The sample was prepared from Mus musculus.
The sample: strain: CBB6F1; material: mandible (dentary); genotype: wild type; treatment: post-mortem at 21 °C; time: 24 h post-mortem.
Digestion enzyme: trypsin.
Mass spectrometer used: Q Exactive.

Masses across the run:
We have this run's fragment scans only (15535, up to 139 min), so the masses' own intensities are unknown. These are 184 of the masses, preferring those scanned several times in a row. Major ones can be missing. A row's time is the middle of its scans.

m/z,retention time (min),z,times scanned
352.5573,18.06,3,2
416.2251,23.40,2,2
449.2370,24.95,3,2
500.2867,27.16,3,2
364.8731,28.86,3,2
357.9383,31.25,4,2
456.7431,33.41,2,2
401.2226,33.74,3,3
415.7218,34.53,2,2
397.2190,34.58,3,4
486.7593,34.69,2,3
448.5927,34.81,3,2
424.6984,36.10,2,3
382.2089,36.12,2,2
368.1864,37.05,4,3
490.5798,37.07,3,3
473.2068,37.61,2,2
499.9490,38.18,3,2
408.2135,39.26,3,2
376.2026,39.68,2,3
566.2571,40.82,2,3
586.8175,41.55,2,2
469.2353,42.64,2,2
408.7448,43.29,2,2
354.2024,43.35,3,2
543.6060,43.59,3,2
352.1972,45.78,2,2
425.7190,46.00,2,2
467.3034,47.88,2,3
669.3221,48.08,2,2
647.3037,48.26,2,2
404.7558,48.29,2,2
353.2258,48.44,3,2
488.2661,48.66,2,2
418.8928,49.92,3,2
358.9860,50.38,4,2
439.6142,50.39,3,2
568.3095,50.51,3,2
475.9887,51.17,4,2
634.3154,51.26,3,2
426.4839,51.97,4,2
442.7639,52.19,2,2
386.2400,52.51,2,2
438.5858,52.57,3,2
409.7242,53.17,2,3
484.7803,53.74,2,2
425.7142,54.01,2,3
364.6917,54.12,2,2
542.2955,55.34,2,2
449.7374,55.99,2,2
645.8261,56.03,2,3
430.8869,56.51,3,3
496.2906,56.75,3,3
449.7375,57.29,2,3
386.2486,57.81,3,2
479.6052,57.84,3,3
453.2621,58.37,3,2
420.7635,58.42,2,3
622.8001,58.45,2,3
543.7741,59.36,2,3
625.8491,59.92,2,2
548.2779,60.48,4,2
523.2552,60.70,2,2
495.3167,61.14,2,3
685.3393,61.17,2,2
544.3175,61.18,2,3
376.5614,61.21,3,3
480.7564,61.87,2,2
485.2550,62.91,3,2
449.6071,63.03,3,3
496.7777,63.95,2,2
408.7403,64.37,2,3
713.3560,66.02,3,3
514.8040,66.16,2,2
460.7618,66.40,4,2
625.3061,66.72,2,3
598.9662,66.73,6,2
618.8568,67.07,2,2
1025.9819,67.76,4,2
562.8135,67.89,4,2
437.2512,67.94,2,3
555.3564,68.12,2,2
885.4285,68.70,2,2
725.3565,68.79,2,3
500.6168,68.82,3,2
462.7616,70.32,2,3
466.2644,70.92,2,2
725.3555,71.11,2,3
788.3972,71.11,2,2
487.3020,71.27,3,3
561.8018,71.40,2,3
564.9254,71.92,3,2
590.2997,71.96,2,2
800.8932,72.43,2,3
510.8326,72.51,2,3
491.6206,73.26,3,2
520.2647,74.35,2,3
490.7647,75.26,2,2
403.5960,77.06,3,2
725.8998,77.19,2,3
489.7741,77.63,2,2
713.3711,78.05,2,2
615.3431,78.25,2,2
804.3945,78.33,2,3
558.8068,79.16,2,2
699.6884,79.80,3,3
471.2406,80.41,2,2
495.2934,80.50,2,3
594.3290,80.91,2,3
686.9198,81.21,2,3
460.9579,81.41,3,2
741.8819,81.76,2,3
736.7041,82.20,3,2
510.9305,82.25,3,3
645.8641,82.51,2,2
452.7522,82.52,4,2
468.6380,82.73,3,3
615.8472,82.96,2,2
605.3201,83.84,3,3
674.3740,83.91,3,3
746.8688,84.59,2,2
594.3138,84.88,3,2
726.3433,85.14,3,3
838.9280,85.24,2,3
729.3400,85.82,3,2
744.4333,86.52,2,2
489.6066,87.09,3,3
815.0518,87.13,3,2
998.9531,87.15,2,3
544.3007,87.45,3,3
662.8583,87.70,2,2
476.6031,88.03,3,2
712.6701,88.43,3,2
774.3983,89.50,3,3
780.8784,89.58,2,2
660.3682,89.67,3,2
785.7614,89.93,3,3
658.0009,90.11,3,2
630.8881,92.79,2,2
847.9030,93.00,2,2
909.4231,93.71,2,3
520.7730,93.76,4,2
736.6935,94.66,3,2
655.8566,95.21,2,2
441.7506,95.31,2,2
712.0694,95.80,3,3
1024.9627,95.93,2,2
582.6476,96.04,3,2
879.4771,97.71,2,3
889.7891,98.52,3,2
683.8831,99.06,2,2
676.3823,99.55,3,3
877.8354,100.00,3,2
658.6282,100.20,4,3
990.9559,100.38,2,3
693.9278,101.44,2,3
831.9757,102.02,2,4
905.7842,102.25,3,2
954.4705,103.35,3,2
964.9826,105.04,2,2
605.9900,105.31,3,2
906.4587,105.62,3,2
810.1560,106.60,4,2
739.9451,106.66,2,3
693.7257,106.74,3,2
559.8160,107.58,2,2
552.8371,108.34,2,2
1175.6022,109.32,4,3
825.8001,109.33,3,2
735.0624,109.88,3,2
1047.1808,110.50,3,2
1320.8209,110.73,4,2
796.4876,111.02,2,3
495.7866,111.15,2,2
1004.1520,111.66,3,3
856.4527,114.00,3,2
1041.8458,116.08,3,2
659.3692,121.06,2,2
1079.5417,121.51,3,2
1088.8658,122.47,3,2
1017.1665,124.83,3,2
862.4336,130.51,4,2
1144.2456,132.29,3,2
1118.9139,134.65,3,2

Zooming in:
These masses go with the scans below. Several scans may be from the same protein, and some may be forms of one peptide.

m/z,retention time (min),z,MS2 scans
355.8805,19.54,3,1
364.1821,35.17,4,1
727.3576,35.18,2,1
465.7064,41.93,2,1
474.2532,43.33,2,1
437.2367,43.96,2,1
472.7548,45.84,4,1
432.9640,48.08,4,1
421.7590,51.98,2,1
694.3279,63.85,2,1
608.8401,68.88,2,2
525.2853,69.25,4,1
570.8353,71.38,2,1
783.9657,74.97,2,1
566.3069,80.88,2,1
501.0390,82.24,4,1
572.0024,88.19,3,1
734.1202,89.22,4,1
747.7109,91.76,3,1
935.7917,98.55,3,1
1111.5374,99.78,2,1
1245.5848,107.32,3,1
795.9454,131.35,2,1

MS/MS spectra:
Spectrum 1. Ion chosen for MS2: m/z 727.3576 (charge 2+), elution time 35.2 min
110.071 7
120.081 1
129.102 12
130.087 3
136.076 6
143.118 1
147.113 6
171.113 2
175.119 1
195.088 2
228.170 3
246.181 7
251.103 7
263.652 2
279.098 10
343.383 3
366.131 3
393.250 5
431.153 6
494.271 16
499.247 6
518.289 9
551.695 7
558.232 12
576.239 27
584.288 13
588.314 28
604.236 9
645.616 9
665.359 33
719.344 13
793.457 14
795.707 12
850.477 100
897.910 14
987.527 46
Top hit: YDSTHGKFNGTVK - confident
Protein: Glyceraldehyde-3-phosphate dehydrogenase (Gapdh, P16858)
Fragment assignments: imm H at 110.071; imm F at 120.081; y1-H2O at 129.102; y1-NH3 at 130.087; imm Y at 136.076; y1 at 147.113; internal-HG at 195.088; y2-H2O at 228.170; y2 at 246.181; a2 at 251.103; b2 at 279.098; b3 at 366.131; y9++ at 494.271; y5 at 518.289; a5 at 576.239; y11++ at 588.314; b5 at 604.236; y6 at 665.359; y7 at 793.457; y8 at 850.477; y9 at 987.527

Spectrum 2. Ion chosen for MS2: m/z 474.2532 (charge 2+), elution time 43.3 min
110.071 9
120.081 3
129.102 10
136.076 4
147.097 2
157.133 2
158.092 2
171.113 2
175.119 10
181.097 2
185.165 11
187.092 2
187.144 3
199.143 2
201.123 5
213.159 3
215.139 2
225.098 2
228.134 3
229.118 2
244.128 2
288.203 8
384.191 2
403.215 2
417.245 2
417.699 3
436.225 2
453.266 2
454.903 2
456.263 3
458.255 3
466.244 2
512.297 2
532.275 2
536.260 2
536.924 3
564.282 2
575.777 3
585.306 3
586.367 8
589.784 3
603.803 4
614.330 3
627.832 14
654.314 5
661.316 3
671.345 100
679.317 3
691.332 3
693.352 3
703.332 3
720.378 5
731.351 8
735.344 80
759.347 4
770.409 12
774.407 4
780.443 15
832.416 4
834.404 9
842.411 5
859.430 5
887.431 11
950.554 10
Top hit: LVGNM[+15.9949]EIR - confident
Protein: Cartilage intermediate layer protein 1 (Cilp, Q66K08)
Fragment assignments: y1-NH3 at 158.092; y1 at 175.119; a2 at 185.165; b2 at 213.159; y2 at 288.203; y3 at 417.245; y4 at 564.282; y6-CH4SO at 671.345; y6 at 735.344; y7-CH4SO at 770.409; y7 at 834.404

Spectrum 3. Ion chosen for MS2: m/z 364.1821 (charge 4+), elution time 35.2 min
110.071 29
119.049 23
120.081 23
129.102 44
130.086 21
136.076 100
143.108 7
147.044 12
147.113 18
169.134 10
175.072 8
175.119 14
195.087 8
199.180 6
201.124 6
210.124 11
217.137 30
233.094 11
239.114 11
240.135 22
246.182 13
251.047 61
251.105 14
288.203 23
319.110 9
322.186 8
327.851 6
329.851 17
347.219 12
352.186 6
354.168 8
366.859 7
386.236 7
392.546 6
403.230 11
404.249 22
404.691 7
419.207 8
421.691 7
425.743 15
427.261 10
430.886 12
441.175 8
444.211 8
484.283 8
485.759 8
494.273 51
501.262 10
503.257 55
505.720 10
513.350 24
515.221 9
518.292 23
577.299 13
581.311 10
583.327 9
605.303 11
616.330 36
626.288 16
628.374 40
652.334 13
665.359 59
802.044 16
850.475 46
The same neutral mass as scan 1, at another charge and at about the same time. The peaks in common include scan 1's y1, y2, y5, y6, y8 and y9++.
Top hit: YDSTHGKFNGTVK - confident
Protein: Glyceraldehyde-3-phosphate dehydrogenase (Gapdh, P16858)
Fragment assignments: imm H at 110.071; imm F at 120.081; y1-H2O at 129.102; y1-NH3 at 130.086; imm Y at 136.076; y1 at 147.113; internal-HG at 195.087; internal-TV at 201.124; internal-TH at 239.114; y2 at 246.182; a2 at 251.105; y9+++ at 329.851; y4-H2O at 386.236; y11+++ at 392.546; y4 at 404.249; y8++ at 425.743; y12+++ at 430.886; internal-DSTH at 441.175; y9-NH3++ at 485.759; y9++ at 494.273; y5-NH3 at 501.262; y5 at 518.292; y6 at 665.359; y8 at 850.475

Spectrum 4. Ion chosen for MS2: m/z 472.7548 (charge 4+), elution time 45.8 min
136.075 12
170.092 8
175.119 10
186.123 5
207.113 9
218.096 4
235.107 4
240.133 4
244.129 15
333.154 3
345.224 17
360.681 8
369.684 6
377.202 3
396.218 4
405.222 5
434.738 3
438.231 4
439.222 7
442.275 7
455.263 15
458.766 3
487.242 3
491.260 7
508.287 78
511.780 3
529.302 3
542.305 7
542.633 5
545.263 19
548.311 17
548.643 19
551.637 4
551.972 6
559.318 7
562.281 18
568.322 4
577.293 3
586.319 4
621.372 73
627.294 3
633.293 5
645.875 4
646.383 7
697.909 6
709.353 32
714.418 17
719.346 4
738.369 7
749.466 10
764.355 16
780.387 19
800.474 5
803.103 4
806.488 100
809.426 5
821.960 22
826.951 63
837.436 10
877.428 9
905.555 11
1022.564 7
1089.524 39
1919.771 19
Top hit: NMGGTHRQTVGKLYGIR - confident
Protein: Cartilage intermediate layer protein 1 (Cilp, Q66K08)
Fragment assignments: imm Y at 136.075; y1 at 175.119; internal-GK at 186.123; a2 at 218.096; y3 at 345.224; y4-NH3 at 491.260; y4 at 508.287; y14+++ at 529.302; y15+++ at 548.311; y15+++ M+1 at 548.643; y10-NH3++ at 559.318; y5 at 621.372; y12++ at 714.418; y6 at 749.466; y7 at 806.488; y15++ at 821.960; y8 at 905.555

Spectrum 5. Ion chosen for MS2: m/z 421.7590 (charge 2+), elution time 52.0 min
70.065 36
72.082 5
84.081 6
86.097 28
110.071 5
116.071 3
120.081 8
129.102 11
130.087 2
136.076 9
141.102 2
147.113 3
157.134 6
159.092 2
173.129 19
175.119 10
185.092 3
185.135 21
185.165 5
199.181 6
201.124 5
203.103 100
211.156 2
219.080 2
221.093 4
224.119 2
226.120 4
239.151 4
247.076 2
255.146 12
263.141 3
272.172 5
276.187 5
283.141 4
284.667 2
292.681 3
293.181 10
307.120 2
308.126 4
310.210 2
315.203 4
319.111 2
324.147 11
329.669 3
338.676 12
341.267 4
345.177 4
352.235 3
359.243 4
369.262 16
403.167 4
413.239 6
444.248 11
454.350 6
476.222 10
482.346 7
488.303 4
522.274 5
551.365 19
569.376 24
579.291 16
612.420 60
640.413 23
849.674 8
Top hit: RVIISAPS - fairly confident
Protein: Glyceraldehyde-3-phosphate dehydrogenase (Gapdh, P16858)
Fragment assignments: imm P at 70.065; imm V at 72.082; imm L/I at 86.097; internal-IS-CO at 173.129; y2-H2O at 185.092; internal-IS at 201.124; y2 at 203.103; b2-NH3 at 239.151; b5-H2O++ at 276.187; a3 at 341.267; b3-NH3 at 352.235; b3 at 369.262; a4 at 454.350; b4 at 482.346; b5-H2O at 551.365; b5 at 569.376; a6 at 612.420; b6 at 640.413

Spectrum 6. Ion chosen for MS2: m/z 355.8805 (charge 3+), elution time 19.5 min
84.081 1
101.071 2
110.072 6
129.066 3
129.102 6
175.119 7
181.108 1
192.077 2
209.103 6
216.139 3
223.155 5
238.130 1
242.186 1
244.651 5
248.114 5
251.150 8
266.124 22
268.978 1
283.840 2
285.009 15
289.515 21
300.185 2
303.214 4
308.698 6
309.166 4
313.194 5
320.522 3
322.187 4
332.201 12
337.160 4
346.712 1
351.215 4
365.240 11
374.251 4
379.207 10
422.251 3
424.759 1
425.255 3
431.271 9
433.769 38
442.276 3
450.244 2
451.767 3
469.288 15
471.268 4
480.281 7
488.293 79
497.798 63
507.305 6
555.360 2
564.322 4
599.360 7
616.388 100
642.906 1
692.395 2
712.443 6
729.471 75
Top hit: AGAHLKGGAKR - confident
Protein: Glyceraldehyde-3-phosphate dehydrogenase (Gapdh, P16858)
Fragment assignments: imm K-NH3 at 84.081; a2 at 101.071; imm H at 110.072; b2 at 129.066; y1 at 175.119; internal-AH-CO at 181.108; internal-AH at 209.103; y4++ at 216.139; internal-HL-CO at 223.155; internal-LK at 242.186; y5++ at 244.651; internal-HL at 251.150; internal-GAH at 266.124; y8+++ at 289.515; y6-NH3++ at 300.185; y2 at 303.214; y6++ at 308.698; a4 at 309.166; y9+++ at 313.194; internal-AHL at 322.187; y10+++ at 332.201; b4 at 337.160; y7++ at 365.240; y3 at 374.251; internal-GAHL at 379.207; a5 at 422.251; y8-NH3++ at 425.255; y4 at 431.271; y8++ at 433.769; b5 at 450.244; y9++ at 469.288; y5-NH3 at 471.268; y5 at 488.293; y10++ at 497.798; y6-NH3 at 599.360; y6 at 616.388; y7-NH3 at 712.443; y7 at 729.471

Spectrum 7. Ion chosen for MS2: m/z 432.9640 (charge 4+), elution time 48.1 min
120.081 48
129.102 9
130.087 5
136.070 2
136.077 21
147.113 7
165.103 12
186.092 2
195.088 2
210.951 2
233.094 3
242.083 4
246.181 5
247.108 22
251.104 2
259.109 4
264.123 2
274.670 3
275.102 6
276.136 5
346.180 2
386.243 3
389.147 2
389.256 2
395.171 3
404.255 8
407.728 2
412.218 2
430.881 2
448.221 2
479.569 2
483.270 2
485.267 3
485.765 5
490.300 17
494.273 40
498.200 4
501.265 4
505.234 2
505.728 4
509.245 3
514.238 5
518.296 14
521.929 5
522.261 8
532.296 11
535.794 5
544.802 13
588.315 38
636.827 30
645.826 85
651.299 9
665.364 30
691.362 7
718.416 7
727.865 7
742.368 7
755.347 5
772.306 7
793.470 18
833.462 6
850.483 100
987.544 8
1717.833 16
Compared with scan 1, this peptide measures about 275.13 Da heavier. The peaks in common include scan 1's y2, y5, y6, y7, y8, y9, y9++ and y11++.
Top hit: FQYDSTHGKFNGTVK - confident
Protein: Glyceraldehyde-3-phosphate dehydrogenase (Gapdh, P16858)
Fragment assignments: imm F at 120.081; y1-H2O at 129.102; y1-NH3 at 130.087; imm Y at 136.077; y1 at 147.113; internal-HG at 195.088; y2 at 246.181; b2-NH3 at 259.109; b2 at 276.136; y4-H2O at 386.243; y4 at 404.255; y12+++ at 430.881; y9-H2O++ at 485.267; y9-NH3++ at 485.765; y9++ at 494.273; y5-NH3 at 501.265; y5 at 518.296; y10-H2O++ at 535.794; y10++ at 544.802; y11++ at 588.315; y12-H2O++ at 636.827; y12++ at 645.826; y6 at 665.364; y7 at 793.470; y8-NH3 at 833.462; y8 at 850.483; y9 at 987.544

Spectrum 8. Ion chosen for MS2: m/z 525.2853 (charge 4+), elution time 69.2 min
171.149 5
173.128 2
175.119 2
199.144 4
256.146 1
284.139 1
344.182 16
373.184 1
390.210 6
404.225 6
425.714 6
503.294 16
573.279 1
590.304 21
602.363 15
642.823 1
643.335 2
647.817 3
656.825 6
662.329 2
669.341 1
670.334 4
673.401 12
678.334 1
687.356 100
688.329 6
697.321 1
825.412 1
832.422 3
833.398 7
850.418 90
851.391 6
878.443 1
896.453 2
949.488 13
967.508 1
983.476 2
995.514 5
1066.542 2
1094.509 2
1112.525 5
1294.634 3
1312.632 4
Top hit: SLETEHKAVTSEIAVLQSR - confident
Protein: Dolichyl-diphosphooligosaccharide--protein glycosyltransferase subunit 1 (Rpn1, Q91YQ5)
Fragment assignments: a2 at 173.128; y1 at 175.119; internal-LET at 344.182; y3-NH3 at 373.184; y3 at 390.210; y4 at 503.294; y5 at 602.363; b12-H2O++ at 647.817; b12++ at 656.825; y6 at 673.401; b6 at 697.321; b7 at 825.412; b8-H2O at 878.443; b8 at 896.453; b9 at 995.514; b12-H2O at 1294.634; b12 at 1312.632

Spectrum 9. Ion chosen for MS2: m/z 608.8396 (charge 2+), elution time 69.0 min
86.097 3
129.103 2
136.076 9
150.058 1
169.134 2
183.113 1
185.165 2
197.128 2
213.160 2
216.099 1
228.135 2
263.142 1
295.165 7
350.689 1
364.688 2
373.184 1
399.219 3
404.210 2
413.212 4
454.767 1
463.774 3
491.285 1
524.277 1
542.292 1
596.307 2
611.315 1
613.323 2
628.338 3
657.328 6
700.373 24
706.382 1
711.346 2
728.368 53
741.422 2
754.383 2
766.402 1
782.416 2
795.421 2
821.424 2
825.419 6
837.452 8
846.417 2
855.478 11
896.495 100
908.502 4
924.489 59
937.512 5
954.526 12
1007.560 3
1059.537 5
Top hit: none found

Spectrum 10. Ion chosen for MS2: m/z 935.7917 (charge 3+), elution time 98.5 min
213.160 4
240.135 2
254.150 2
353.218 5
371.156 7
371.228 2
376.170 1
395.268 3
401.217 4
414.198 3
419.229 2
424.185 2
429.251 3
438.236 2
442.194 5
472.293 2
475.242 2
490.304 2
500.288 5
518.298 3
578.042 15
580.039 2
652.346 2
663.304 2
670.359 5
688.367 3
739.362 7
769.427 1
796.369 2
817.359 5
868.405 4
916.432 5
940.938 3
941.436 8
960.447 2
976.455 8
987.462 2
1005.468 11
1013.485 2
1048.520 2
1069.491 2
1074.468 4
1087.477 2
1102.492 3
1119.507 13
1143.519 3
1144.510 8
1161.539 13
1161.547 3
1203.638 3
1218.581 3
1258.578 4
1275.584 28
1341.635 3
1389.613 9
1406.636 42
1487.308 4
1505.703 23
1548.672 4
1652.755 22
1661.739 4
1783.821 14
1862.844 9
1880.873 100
Top hit: VIISAPSADAPMFVMGVNHEKYDNSL - confident
Protein: Glyceraldehyde-3-phosphate dehydrogenase (Gapdh, P16858)
Fragment assignments: b2 at 213.160; internal-PSAD at 371.156; internal-PMF at 376.170; b4-H2O at 395.268; internal-PSADA at 442.194; internal-PMFVMG at 663.304; y6 at 739.362; y7 at 868.405; y16++ at 940.938; y17++ at 976.455; y8-H2O at 987.462; y8 at 1005.468; y19++ at 1069.491; y9-NH3 at 1102.492; y9 at 1119.507; y21++ at 1161.539; y10 at 1218.581; y11-NH3 at 1258.578; y11 at 1275.584; y12-NH3 at 1389.613; y12 at 1406.636; y13 at 1505.703; y14 at 1652.755; y15 at 1783.821; y16-H2O at 1862.844; y16 at 1880.873

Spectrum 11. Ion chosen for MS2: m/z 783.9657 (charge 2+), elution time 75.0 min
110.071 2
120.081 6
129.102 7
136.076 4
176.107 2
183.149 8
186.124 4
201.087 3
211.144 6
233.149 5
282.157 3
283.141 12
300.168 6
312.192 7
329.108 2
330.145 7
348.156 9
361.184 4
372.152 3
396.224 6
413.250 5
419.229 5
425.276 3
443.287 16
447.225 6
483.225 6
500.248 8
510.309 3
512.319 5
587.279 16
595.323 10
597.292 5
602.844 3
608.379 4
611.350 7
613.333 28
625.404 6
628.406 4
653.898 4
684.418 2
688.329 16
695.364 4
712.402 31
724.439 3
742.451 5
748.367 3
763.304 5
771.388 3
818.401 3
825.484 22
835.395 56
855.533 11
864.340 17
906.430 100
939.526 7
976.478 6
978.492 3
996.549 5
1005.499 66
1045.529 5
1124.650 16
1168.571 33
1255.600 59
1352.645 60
Top hit: AENGKLVINGKPITI - confident
Protein: Glyceraldehyde-3-phosphate dehydrogenase (Gapdh, P16858)
Fragment assignments: b2 at 201.087; y2 at 233.149; internal-NGK at 300.168; internal-PIT at 312.192; b4 at 372.152; b8++ at 413.250; y4-H2O at 425.276; y4 at 443.287; b5-NH3 at 483.225; b5 at 500.248; b6-H2O at 595.323; b12-NH3++ at 602.844; b12++ at 611.350; b6 at 613.333; y6 at 628.406; b7 at 712.402; y7-H2O at 724.439; y7 at 742.451; b8 at 825.484; y8 at 855.533; b9 at 939.526; b10 at 996.549; b11 at 1124.650

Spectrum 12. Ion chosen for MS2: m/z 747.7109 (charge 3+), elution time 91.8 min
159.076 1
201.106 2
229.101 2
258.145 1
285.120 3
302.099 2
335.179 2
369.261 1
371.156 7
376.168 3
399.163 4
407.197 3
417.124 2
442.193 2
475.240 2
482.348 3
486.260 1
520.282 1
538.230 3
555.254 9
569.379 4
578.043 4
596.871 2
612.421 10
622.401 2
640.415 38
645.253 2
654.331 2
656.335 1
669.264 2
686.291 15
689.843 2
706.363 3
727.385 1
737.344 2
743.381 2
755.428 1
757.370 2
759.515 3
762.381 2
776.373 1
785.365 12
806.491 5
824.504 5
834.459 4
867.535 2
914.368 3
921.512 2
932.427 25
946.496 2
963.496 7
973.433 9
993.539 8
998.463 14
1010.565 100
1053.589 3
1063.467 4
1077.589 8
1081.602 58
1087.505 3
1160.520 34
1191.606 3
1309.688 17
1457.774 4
Relative to scan 5, this peptide measures about 1398.61 Da heavier. The peaks in common include scan 5's b3, b4, b5 and b6.
Top hit: RVIISAPSADAPMFVMGVNHE - confident
Protein: Glyceraldehyde-3-phosphate dehydrogenase (Gapdh, P16858)
Fragment assignments: internal-SA at 159.076; internal-PM-CO at 201.106; internal-PM at 229.101; y2 at 285.120; b3 at 369.261; internal-PSAD at 371.156; internal-PMF at 376.168; y3 at 399.163; internal-PSADA at 442.193; internal-PMFV at 475.240; b4 at 482.348; y5-NH3 at 538.230; y5 at 555.254; b5 at 569.379; a6 at 612.421; b6-H2O at 622.401; b6 at 640.415; y6-NH3 at 669.264; y6 at 686.291; y7 at 785.365; b8-H2O at 806.491; b8 at 824.504; y8 at 932.427; b10-NH3 at 993.539; b10 at 1010.565; y9 at 1063.467; b11 at 1081.602; y10 at 1160.520; b13 at 1309.688

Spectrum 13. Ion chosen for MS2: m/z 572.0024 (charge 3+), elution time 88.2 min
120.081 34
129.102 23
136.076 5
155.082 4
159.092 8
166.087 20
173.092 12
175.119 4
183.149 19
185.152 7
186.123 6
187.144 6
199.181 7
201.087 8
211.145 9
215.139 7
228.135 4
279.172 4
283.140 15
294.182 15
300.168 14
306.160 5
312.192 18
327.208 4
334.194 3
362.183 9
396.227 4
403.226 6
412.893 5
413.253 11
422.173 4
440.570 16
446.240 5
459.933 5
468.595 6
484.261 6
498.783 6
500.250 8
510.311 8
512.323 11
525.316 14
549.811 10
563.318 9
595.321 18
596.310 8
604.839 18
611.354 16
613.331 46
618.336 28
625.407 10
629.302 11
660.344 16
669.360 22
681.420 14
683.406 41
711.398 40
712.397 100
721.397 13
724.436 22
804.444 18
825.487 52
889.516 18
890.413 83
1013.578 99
Relative to scan 11, the neutral mass is about 147.07 Da heavier. Shared peaks include scan 11's b2, b5, b6, b7, b8, b8++ and b12++. Shifted by that mass: that scan's y7 to 889.516 (y8 here).
Top hit: AENGKLVINGKPITIF - confident
Protein: Glyceraldehyde-3-phosphate dehydrogenase (Gapdh, P16858)
Fragment assignments: imm F at 120.081; y1 at 166.087; a2 at 173.092; b2 at 201.087; y2 at 279.172; internal-PIT-H2O at 294.182; internal-NGK at 300.168; internal-PIT at 312.192; b8++ at 413.253; b10++ at 498.783; b5 at 500.250; b6-H2O at 595.321; b6-NH3 at 596.310; b12++ at 611.354; b6 at 613.331; b7 at 712.397; b8 at 825.487; y8 at 889.516

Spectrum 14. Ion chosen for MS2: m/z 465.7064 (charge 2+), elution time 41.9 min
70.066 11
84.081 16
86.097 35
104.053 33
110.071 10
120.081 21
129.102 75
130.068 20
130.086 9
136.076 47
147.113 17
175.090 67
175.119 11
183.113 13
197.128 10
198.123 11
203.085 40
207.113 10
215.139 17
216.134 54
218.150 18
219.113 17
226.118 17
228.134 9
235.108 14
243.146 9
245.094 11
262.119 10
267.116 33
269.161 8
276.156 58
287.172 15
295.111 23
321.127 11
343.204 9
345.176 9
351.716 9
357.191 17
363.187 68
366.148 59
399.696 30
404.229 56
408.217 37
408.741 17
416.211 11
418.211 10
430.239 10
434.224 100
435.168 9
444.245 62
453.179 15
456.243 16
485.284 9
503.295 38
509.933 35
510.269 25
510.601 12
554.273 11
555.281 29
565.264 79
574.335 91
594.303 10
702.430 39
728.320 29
Top hit: MAYMASKE - confident
Protein: Glyceraldehyde-3-phosphate dehydrogenase (Gapdh, P16858)
Fragment assignments: imm K-NH3 at 84.081; imm M at 104.053; imm Y at 136.076; a2 at 175.090; b2 at 203.085; internal-ASK-H2O at 269.161; y2 at 276.156; internal-ASK at 287.172; y3-H2O at 345.176; y3 at 363.187; b3 at 366.148; y4-H2O at 416.211; internal-MASK at 418.211; y4 at 434.224; internal-YMAS at 453.179; y5 at 565.264

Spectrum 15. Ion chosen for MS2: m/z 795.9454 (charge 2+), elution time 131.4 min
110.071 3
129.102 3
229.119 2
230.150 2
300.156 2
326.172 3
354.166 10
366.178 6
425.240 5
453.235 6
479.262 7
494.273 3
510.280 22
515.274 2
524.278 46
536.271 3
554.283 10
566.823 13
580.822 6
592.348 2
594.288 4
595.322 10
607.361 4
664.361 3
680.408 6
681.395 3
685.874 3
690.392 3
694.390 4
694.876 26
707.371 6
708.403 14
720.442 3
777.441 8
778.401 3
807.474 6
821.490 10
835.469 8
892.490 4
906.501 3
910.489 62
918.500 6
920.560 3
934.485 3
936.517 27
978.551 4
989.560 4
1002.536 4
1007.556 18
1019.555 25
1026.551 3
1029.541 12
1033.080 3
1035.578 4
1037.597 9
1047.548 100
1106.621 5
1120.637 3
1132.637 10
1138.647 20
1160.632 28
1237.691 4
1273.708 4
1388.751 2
Top hit: [-17.0265]-QELVTKIDHILDAL - fairly confident
Protein: Dolichyl-diphosphooligosaccharide--protein glycosyltransferase subunit 1 (Rpn1, Q91YQ5)
Fragment assignments: imm H at 110.071; internal-ID at 229.119; internal-TK at 230.150; y3-H2O at 300.156; a3 at 326.172; b3 at 354.166; internal-IDH at 366.178; a4 at 425.240; b4 at 453.235; internal-IDHI at 479.262; internal-KIDH at 494.273; b9-H2O++ at 515.274; b9++ at 524.278; b5-H2O at 536.271; b5 at 554.283; b10++ at 580.822; b6-H2O at 664.361; y6 at 681.395; b12-H2O++ at 685.874; b12++ at 694.876; b8 at 910.489; a9 at 1019.555; b9-H2O at 1029.541; y9 at 1037.597; b9 at 1047.548; y10-H2O at 1120.637; a10 at 1132.637; y10 at 1138.647; b10 at 1160.632; b11 at 1273.708; b12 at 1388.751

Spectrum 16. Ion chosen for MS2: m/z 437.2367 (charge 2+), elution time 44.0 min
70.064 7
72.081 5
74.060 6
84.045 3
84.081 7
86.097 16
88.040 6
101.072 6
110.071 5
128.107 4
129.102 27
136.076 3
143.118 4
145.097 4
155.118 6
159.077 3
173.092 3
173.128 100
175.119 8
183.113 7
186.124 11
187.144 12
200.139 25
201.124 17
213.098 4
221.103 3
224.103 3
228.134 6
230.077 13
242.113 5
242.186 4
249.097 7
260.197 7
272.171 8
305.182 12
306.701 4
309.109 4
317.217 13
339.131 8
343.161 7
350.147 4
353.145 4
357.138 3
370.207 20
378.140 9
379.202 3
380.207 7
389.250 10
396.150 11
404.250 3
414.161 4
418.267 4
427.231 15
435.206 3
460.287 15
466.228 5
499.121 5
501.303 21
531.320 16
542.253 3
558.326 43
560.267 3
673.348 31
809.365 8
Top hit: TVDGPSGKL - confident
Protein: Glyceraldehyde-3-phosphate dehydrogenase (Gapdh, P16858)
Fragment assignments: imm P at 70.064; imm V at 72.081; a1 at 74.060; imm K-NH3 at 84.081; imm L/I at 86.097; imm D at 88.040; a2 at 173.128; b2-H2O at 183.113; internal-GK at 186.124; b2 at 201.124; internal-GPS-H2O at 224.103; internal-GPS at 242.113; y2-H2O at 242.186; y2 at 260.197; y3 at 317.217; internal-DGPS at 357.138; internal-PSGK at 370.207; y4 at 404.250; y5 at 501.303; y6 at 558.326; y7 at 673.348

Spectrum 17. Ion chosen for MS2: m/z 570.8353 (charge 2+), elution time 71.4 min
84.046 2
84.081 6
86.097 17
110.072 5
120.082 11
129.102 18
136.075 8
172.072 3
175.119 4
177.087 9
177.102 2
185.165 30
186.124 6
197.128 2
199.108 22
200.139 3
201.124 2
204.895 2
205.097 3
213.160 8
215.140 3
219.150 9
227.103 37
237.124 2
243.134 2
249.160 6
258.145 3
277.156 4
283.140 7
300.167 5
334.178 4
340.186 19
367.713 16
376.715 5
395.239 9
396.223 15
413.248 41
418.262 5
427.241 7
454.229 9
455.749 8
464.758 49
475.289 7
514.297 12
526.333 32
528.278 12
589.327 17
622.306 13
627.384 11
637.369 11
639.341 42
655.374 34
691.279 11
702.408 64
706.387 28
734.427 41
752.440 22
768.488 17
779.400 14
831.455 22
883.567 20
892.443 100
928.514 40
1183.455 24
Top hit: VIPELNGKLTG - confident
Protein: Glyceraldehyde-3-phosphate dehydrogenase (Gapdh, P16858)
Fragment assignments: imm K-NH3 at 84.081; imm L/I at 86.097; y2 at 177.087; a2 at 185.165; b2 at 213.160; internal-NGK at 300.167; internal-IPE at 340.186; internal-LNGK at 413.248; y4 at 418.262; internal-PELN at 454.229; y9-H2O++ at 455.749; y9++ at 464.758; y5 at 475.289; y6 at 589.327; internal-PELNGK at 639.341; y7 at 702.408; b7-NH3 at 706.387; y8 at 831.455; y9 at 928.514

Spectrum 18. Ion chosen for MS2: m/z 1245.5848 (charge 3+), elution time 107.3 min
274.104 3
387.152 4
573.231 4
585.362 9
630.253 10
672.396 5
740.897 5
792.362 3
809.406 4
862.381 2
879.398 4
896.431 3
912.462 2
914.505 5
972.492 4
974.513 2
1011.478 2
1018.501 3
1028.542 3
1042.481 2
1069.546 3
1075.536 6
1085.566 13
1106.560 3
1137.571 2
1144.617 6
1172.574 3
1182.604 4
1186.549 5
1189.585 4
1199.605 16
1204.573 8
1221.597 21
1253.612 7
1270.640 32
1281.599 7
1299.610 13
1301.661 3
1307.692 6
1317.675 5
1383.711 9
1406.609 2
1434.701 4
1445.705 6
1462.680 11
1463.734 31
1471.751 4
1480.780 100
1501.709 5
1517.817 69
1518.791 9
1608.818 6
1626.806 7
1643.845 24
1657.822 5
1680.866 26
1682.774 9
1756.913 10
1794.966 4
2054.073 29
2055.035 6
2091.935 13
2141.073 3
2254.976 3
Top hit: [+42.0106]-ASADWGYGSENGPDQWSKLYPIANGNNQSPIDIK - fairly confident
Protein: Carbonic anhydrase 1 (Ca1, P13634)
Fragment assignments: internal-SAD at 274.104; b4 at 387.152; b5 at 573.231; y5 at 585.362; b6 at 630.253; y6 at 672.396; y14++ at 740.897; y8 at 914.505; y9 at 1028.542; y10 at 1085.566; y11 at 1199.605; y12-NH3 at 1253.612; y12 at 1270.640; y13 at 1383.711; y26-NH3++ at 1434.701; y14 at 1480.780; y15-NH3 at 1626.806; y15 at 1643.845; y16 at 1756.913; b19 at 2091.935; b20 at 2254.976

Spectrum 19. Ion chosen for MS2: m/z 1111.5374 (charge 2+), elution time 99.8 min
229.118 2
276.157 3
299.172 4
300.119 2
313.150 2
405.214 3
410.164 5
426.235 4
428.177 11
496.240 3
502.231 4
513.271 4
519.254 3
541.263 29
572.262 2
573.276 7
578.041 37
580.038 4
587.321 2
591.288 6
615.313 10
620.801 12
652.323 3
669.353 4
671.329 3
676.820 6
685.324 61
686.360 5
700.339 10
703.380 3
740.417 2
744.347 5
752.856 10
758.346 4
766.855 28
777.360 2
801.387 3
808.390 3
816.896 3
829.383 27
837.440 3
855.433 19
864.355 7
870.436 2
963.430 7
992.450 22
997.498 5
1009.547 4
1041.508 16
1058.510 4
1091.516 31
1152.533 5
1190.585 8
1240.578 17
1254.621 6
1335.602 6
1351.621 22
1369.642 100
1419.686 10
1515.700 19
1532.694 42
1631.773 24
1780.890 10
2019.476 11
Top hit: DPTNIKWGEAGAEYVVESTGV - confident
Protein: Glyceraldehyde-3-phosphate dehydrogenase (Gapdh, P16858)
Fragment assignments: internal-VE at 229.118; y3 at 276.157; internal-PTN at 313.150; b4-H2O at 410.164; internal-PTNI at 426.235; b4 at 428.177; b5 at 541.263; y6 at 591.288; b12++ at 620.801; b6-NH3 at 652.323; b6 at 669.353; b13-NH3++ at 676.820; b13++ at 685.324; b14-NH3++ at 758.346; b14++ at 766.855; b7-H2O at 837.440; b7 at 855.433; b9 at 1041.508; b11-NH3 at 1152.533; b12 at 1240.578; b13-H2O at 1351.621; b13 at 1369.642; b14-NH3 at 1515.700; b14 at 1532.694; b15 at 1631.773

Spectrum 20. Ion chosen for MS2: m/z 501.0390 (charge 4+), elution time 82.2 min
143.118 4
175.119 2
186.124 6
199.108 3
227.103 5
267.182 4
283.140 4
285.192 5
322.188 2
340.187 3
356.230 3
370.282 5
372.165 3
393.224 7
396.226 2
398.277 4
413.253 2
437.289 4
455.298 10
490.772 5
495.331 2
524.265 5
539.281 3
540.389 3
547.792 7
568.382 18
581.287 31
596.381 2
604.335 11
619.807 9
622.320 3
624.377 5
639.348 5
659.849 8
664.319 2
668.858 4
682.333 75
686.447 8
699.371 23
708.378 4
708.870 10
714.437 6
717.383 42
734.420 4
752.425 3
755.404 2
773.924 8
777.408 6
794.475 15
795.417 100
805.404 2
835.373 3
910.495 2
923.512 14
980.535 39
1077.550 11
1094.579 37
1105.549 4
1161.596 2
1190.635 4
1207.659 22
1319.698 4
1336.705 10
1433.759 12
Top hit: AVGKVIPELNGKLTGMAFR - confident
Protein: Glyceraldehyde-3-phosphate dehydrogenase (Gapdh, P16858)
Fragment assignments: a2 at 143.118; y1 at 175.119; internal-GK at 186.124; internal-PE-CO at 199.108; internal-PE at 227.103; internal-VGK at 285.192; y2 at 322.188; internal-IPE at 340.187; b4 at 356.230; y3 at 393.224; internal-GKVI at 398.277; internal-LNGK at 413.253; b5-H2O at 437.289; b5 at 455.298; y9++ at 490.772; y4 at 524.265; y10-NH3++ at 539.281; a6 at 540.389; y10++ at 547.792; b6 at 568.382; y5 at 581.287; y11++ at 604.335; internal-PELNGK at 639.348; y12-H2O++ at 659.849; y6-H2O at 664.319; y12++ at 668.858; y6 at 682.333; y13-H2O++ at 708.378; y13-NH3++ at 708.870; y13++ at 717.383; y14++ at 773.924; y7-H2O at 777.408; b8 at 794.475; y7 at 795.417; y8 at 923.512; y9 at 980.535; y10-NH3 at 1077.550; y10 at 1094.579; y11-NH3 at 1190.635; y11 at 1207.659; y12 at 1336.705; y13 at 1433.759

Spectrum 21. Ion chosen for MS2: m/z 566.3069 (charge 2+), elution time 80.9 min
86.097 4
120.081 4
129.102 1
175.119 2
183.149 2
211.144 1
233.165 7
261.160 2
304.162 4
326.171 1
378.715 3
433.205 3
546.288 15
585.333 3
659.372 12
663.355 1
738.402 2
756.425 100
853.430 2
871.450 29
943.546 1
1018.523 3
Top hit: LFDPIIEER - confident
Protein: Creatine kinase B-type (Ckb, Q04447)
Fragment assignments: imm L/I at 86.097; imm F at 120.081; y1 at 175.119; internal-PI-CO at 183.149; internal-PI at 211.144; a2 at 233.165; b2 at 261.160; y2 at 304.162; internal-DPI at 326.171; y6++ at 378.715; y3 at 433.205; y4 at 546.288; y5 at 659.372; y6 at 756.425; y7 at 871.450; y8 at 1018.523

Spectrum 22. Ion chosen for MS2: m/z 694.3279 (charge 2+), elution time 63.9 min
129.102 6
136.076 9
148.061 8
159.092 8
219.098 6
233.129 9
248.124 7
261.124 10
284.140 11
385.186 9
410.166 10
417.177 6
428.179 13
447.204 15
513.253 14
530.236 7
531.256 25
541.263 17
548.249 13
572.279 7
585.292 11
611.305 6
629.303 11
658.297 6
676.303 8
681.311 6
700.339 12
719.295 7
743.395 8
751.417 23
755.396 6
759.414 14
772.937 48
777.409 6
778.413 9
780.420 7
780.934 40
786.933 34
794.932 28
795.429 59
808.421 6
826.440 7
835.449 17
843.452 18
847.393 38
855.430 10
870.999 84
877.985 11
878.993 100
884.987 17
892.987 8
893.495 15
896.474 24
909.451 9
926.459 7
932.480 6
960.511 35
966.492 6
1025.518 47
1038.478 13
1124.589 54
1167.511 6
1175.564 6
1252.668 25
Compared with scan 19, this peptide measures about 834.42 Da lighter. Recurring here: scan 19's b4, b5 and b7.
Top hit: DPTNIKWGEAGAE - fairly confident
Protein: Glyceraldehyde-3-phosphate dehydrogenase (Gapdh, P16858)
Fragment assignments: y1 at 148.061; imm W at 159.092; y2 at 219.098; b4-H2O at 410.166; b4 at 428.179; b5 at 541.263; y7 at 719.295; y8 at 847.393; b7 at 855.430; y11 at 1175.564

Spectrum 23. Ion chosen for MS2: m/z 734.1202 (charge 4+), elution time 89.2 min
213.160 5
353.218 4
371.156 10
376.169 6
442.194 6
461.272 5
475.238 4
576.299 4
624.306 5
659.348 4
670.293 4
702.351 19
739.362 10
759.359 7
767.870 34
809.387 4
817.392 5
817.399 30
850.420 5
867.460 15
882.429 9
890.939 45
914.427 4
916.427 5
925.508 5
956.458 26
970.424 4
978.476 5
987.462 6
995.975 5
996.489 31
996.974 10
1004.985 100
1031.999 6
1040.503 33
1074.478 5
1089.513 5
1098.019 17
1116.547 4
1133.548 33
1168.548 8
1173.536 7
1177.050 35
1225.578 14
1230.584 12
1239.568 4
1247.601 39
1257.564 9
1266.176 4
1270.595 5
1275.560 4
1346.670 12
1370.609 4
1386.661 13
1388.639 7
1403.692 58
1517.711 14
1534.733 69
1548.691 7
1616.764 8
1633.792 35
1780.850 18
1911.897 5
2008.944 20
Against scan 10, this peptide measures about 128.10 Da heavier. The peaks in common include scan 10's b2. Moved by the same mass: that scan's y6 to 867.460 (y7 here), y8 to 1133.548 (y9 here), y9 to 1247.601 (y10 here), y10 to 1346.670 (y11 here), y11 to 1403.692 (y12 here).
Top hit: VIISAPSADAPMFVMGVNHEKYDNSLK - confident
Protein: Glyceraldehyde-3-phosphate dehydrogenase (Gapdh, P16858)
Fragment assignments: b2 at 213.160; internal-PSAD at 371.156; internal-PMF at 376.169; internal-PSADA at 442.194; y4 at 461.272; internal-PMFV at 475.238; y5 at 576.299; y10++ at 624.306; y12++ at 702.351; y6 at 739.362; y13-NH3++ at 759.359; y13++ at 767.870; y22+++ at 817.392; y14++ at 817.399; y7 at 867.460; y15-NH3++ at 882.429; y15++ at 890.939; b10 at 925.508; y16++ at 956.458; y17-H2O++ at 995.975; y17++ at 1004.985; y18-NH3++ at 1031.999; y18++ at 1040.503; y19-NH3++ at 1089.513; y19++ at 1098.019; y9 at 1133.548; y21-NH3++ at 1168.548; y21++ at 1177.050; y22++ at 1225.578; y10-NH3 at 1230.584; y10 at 1247.601; y11 at 1346.670; y12-NH3 at 1386.661; y12 at 1403.692; y13-NH3 at 1517.711; y13 at 1534.733; y14-NH3 at 1616.764; y14 at 1633.792; y16 at 1911.897

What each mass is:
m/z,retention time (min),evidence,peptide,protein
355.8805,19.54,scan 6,AGAHLKGGAKR,Gapdh
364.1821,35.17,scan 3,YDSTHGKFNGTVK,Gapdh
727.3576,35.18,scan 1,YDSTHGKFNGTVK,Gapdh
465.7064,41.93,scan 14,MAYMASKE,Gapdh
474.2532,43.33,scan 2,LVGNM[+15.9949]EIR,Cilp
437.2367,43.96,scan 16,TVDGPSGKL,Gapdh
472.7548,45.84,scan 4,NMGGTHRQTVGKLYGIR,Cilp
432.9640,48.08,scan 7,FQYDSTHGKFNGTVK,Gapdh
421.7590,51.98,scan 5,RVIISAPS,Gapdh
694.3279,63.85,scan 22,DPTNIKWGEAGAE,Gapdh
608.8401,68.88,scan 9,unknown,-
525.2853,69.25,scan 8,SLETEHKAVTSEIAVLQSR,Rpn1
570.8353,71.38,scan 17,VIPELNGKLTG,Gapdh
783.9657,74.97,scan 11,AENGKLVINGKPITI,Gapdh
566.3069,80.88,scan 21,LFDPIIEER,Ckb
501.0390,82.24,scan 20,AVGKVIPELNGKLTGMAFR,Gapdh
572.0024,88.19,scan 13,AENGKLVINGKPITIF,Gapdh
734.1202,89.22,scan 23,VIISAPSADAPMFVMGVNHEKYDNSLK,Gapdh
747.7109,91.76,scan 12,RVIISAPSADAPMFVMGVNHE,Gapdh
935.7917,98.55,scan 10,VIISAPSADAPMFVMGVNHEKYDNSL,Gapdh
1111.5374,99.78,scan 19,DPTNIKWGEAGAEYVVESTGV,Gapdh
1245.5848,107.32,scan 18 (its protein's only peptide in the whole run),[+42.0106]-ASADWGYGSENGPDQWSKLYPIANGNNQSPIDIK,Ca1 (rests on one peptide)
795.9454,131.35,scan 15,[-17.0265]-QELVTKIDHILDAL,Rpn1

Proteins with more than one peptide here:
- Scans 1, 3, 5, 6, 7, 10, 11, 12, 13, 14, 16, 17, 19, 20, 22 and 23: 15 peptides of Glyceraldehyde-3-phosphate dehydrogenase (Gapdh, P16858). These scans cover residues 45-75, 79-99, 106-143, 185-193, 214-232 and 326-333 of its 333 residues.
- Scans 2 and 4: 2 peptides of Cartilage intermediate layer protein 1 (Cilp, Q66K08). These scans cover residues 730-737 and 972-988 of its 1184 residues.
- Scans 8 and 15: 2 peptides of Dolichyl-diphosphooligosaccharide--protein glycosyltransferase subunit 1 (Rpn1, Q91YQ5). These scans cover residues 519-537 and 595-608 of its 608 residues.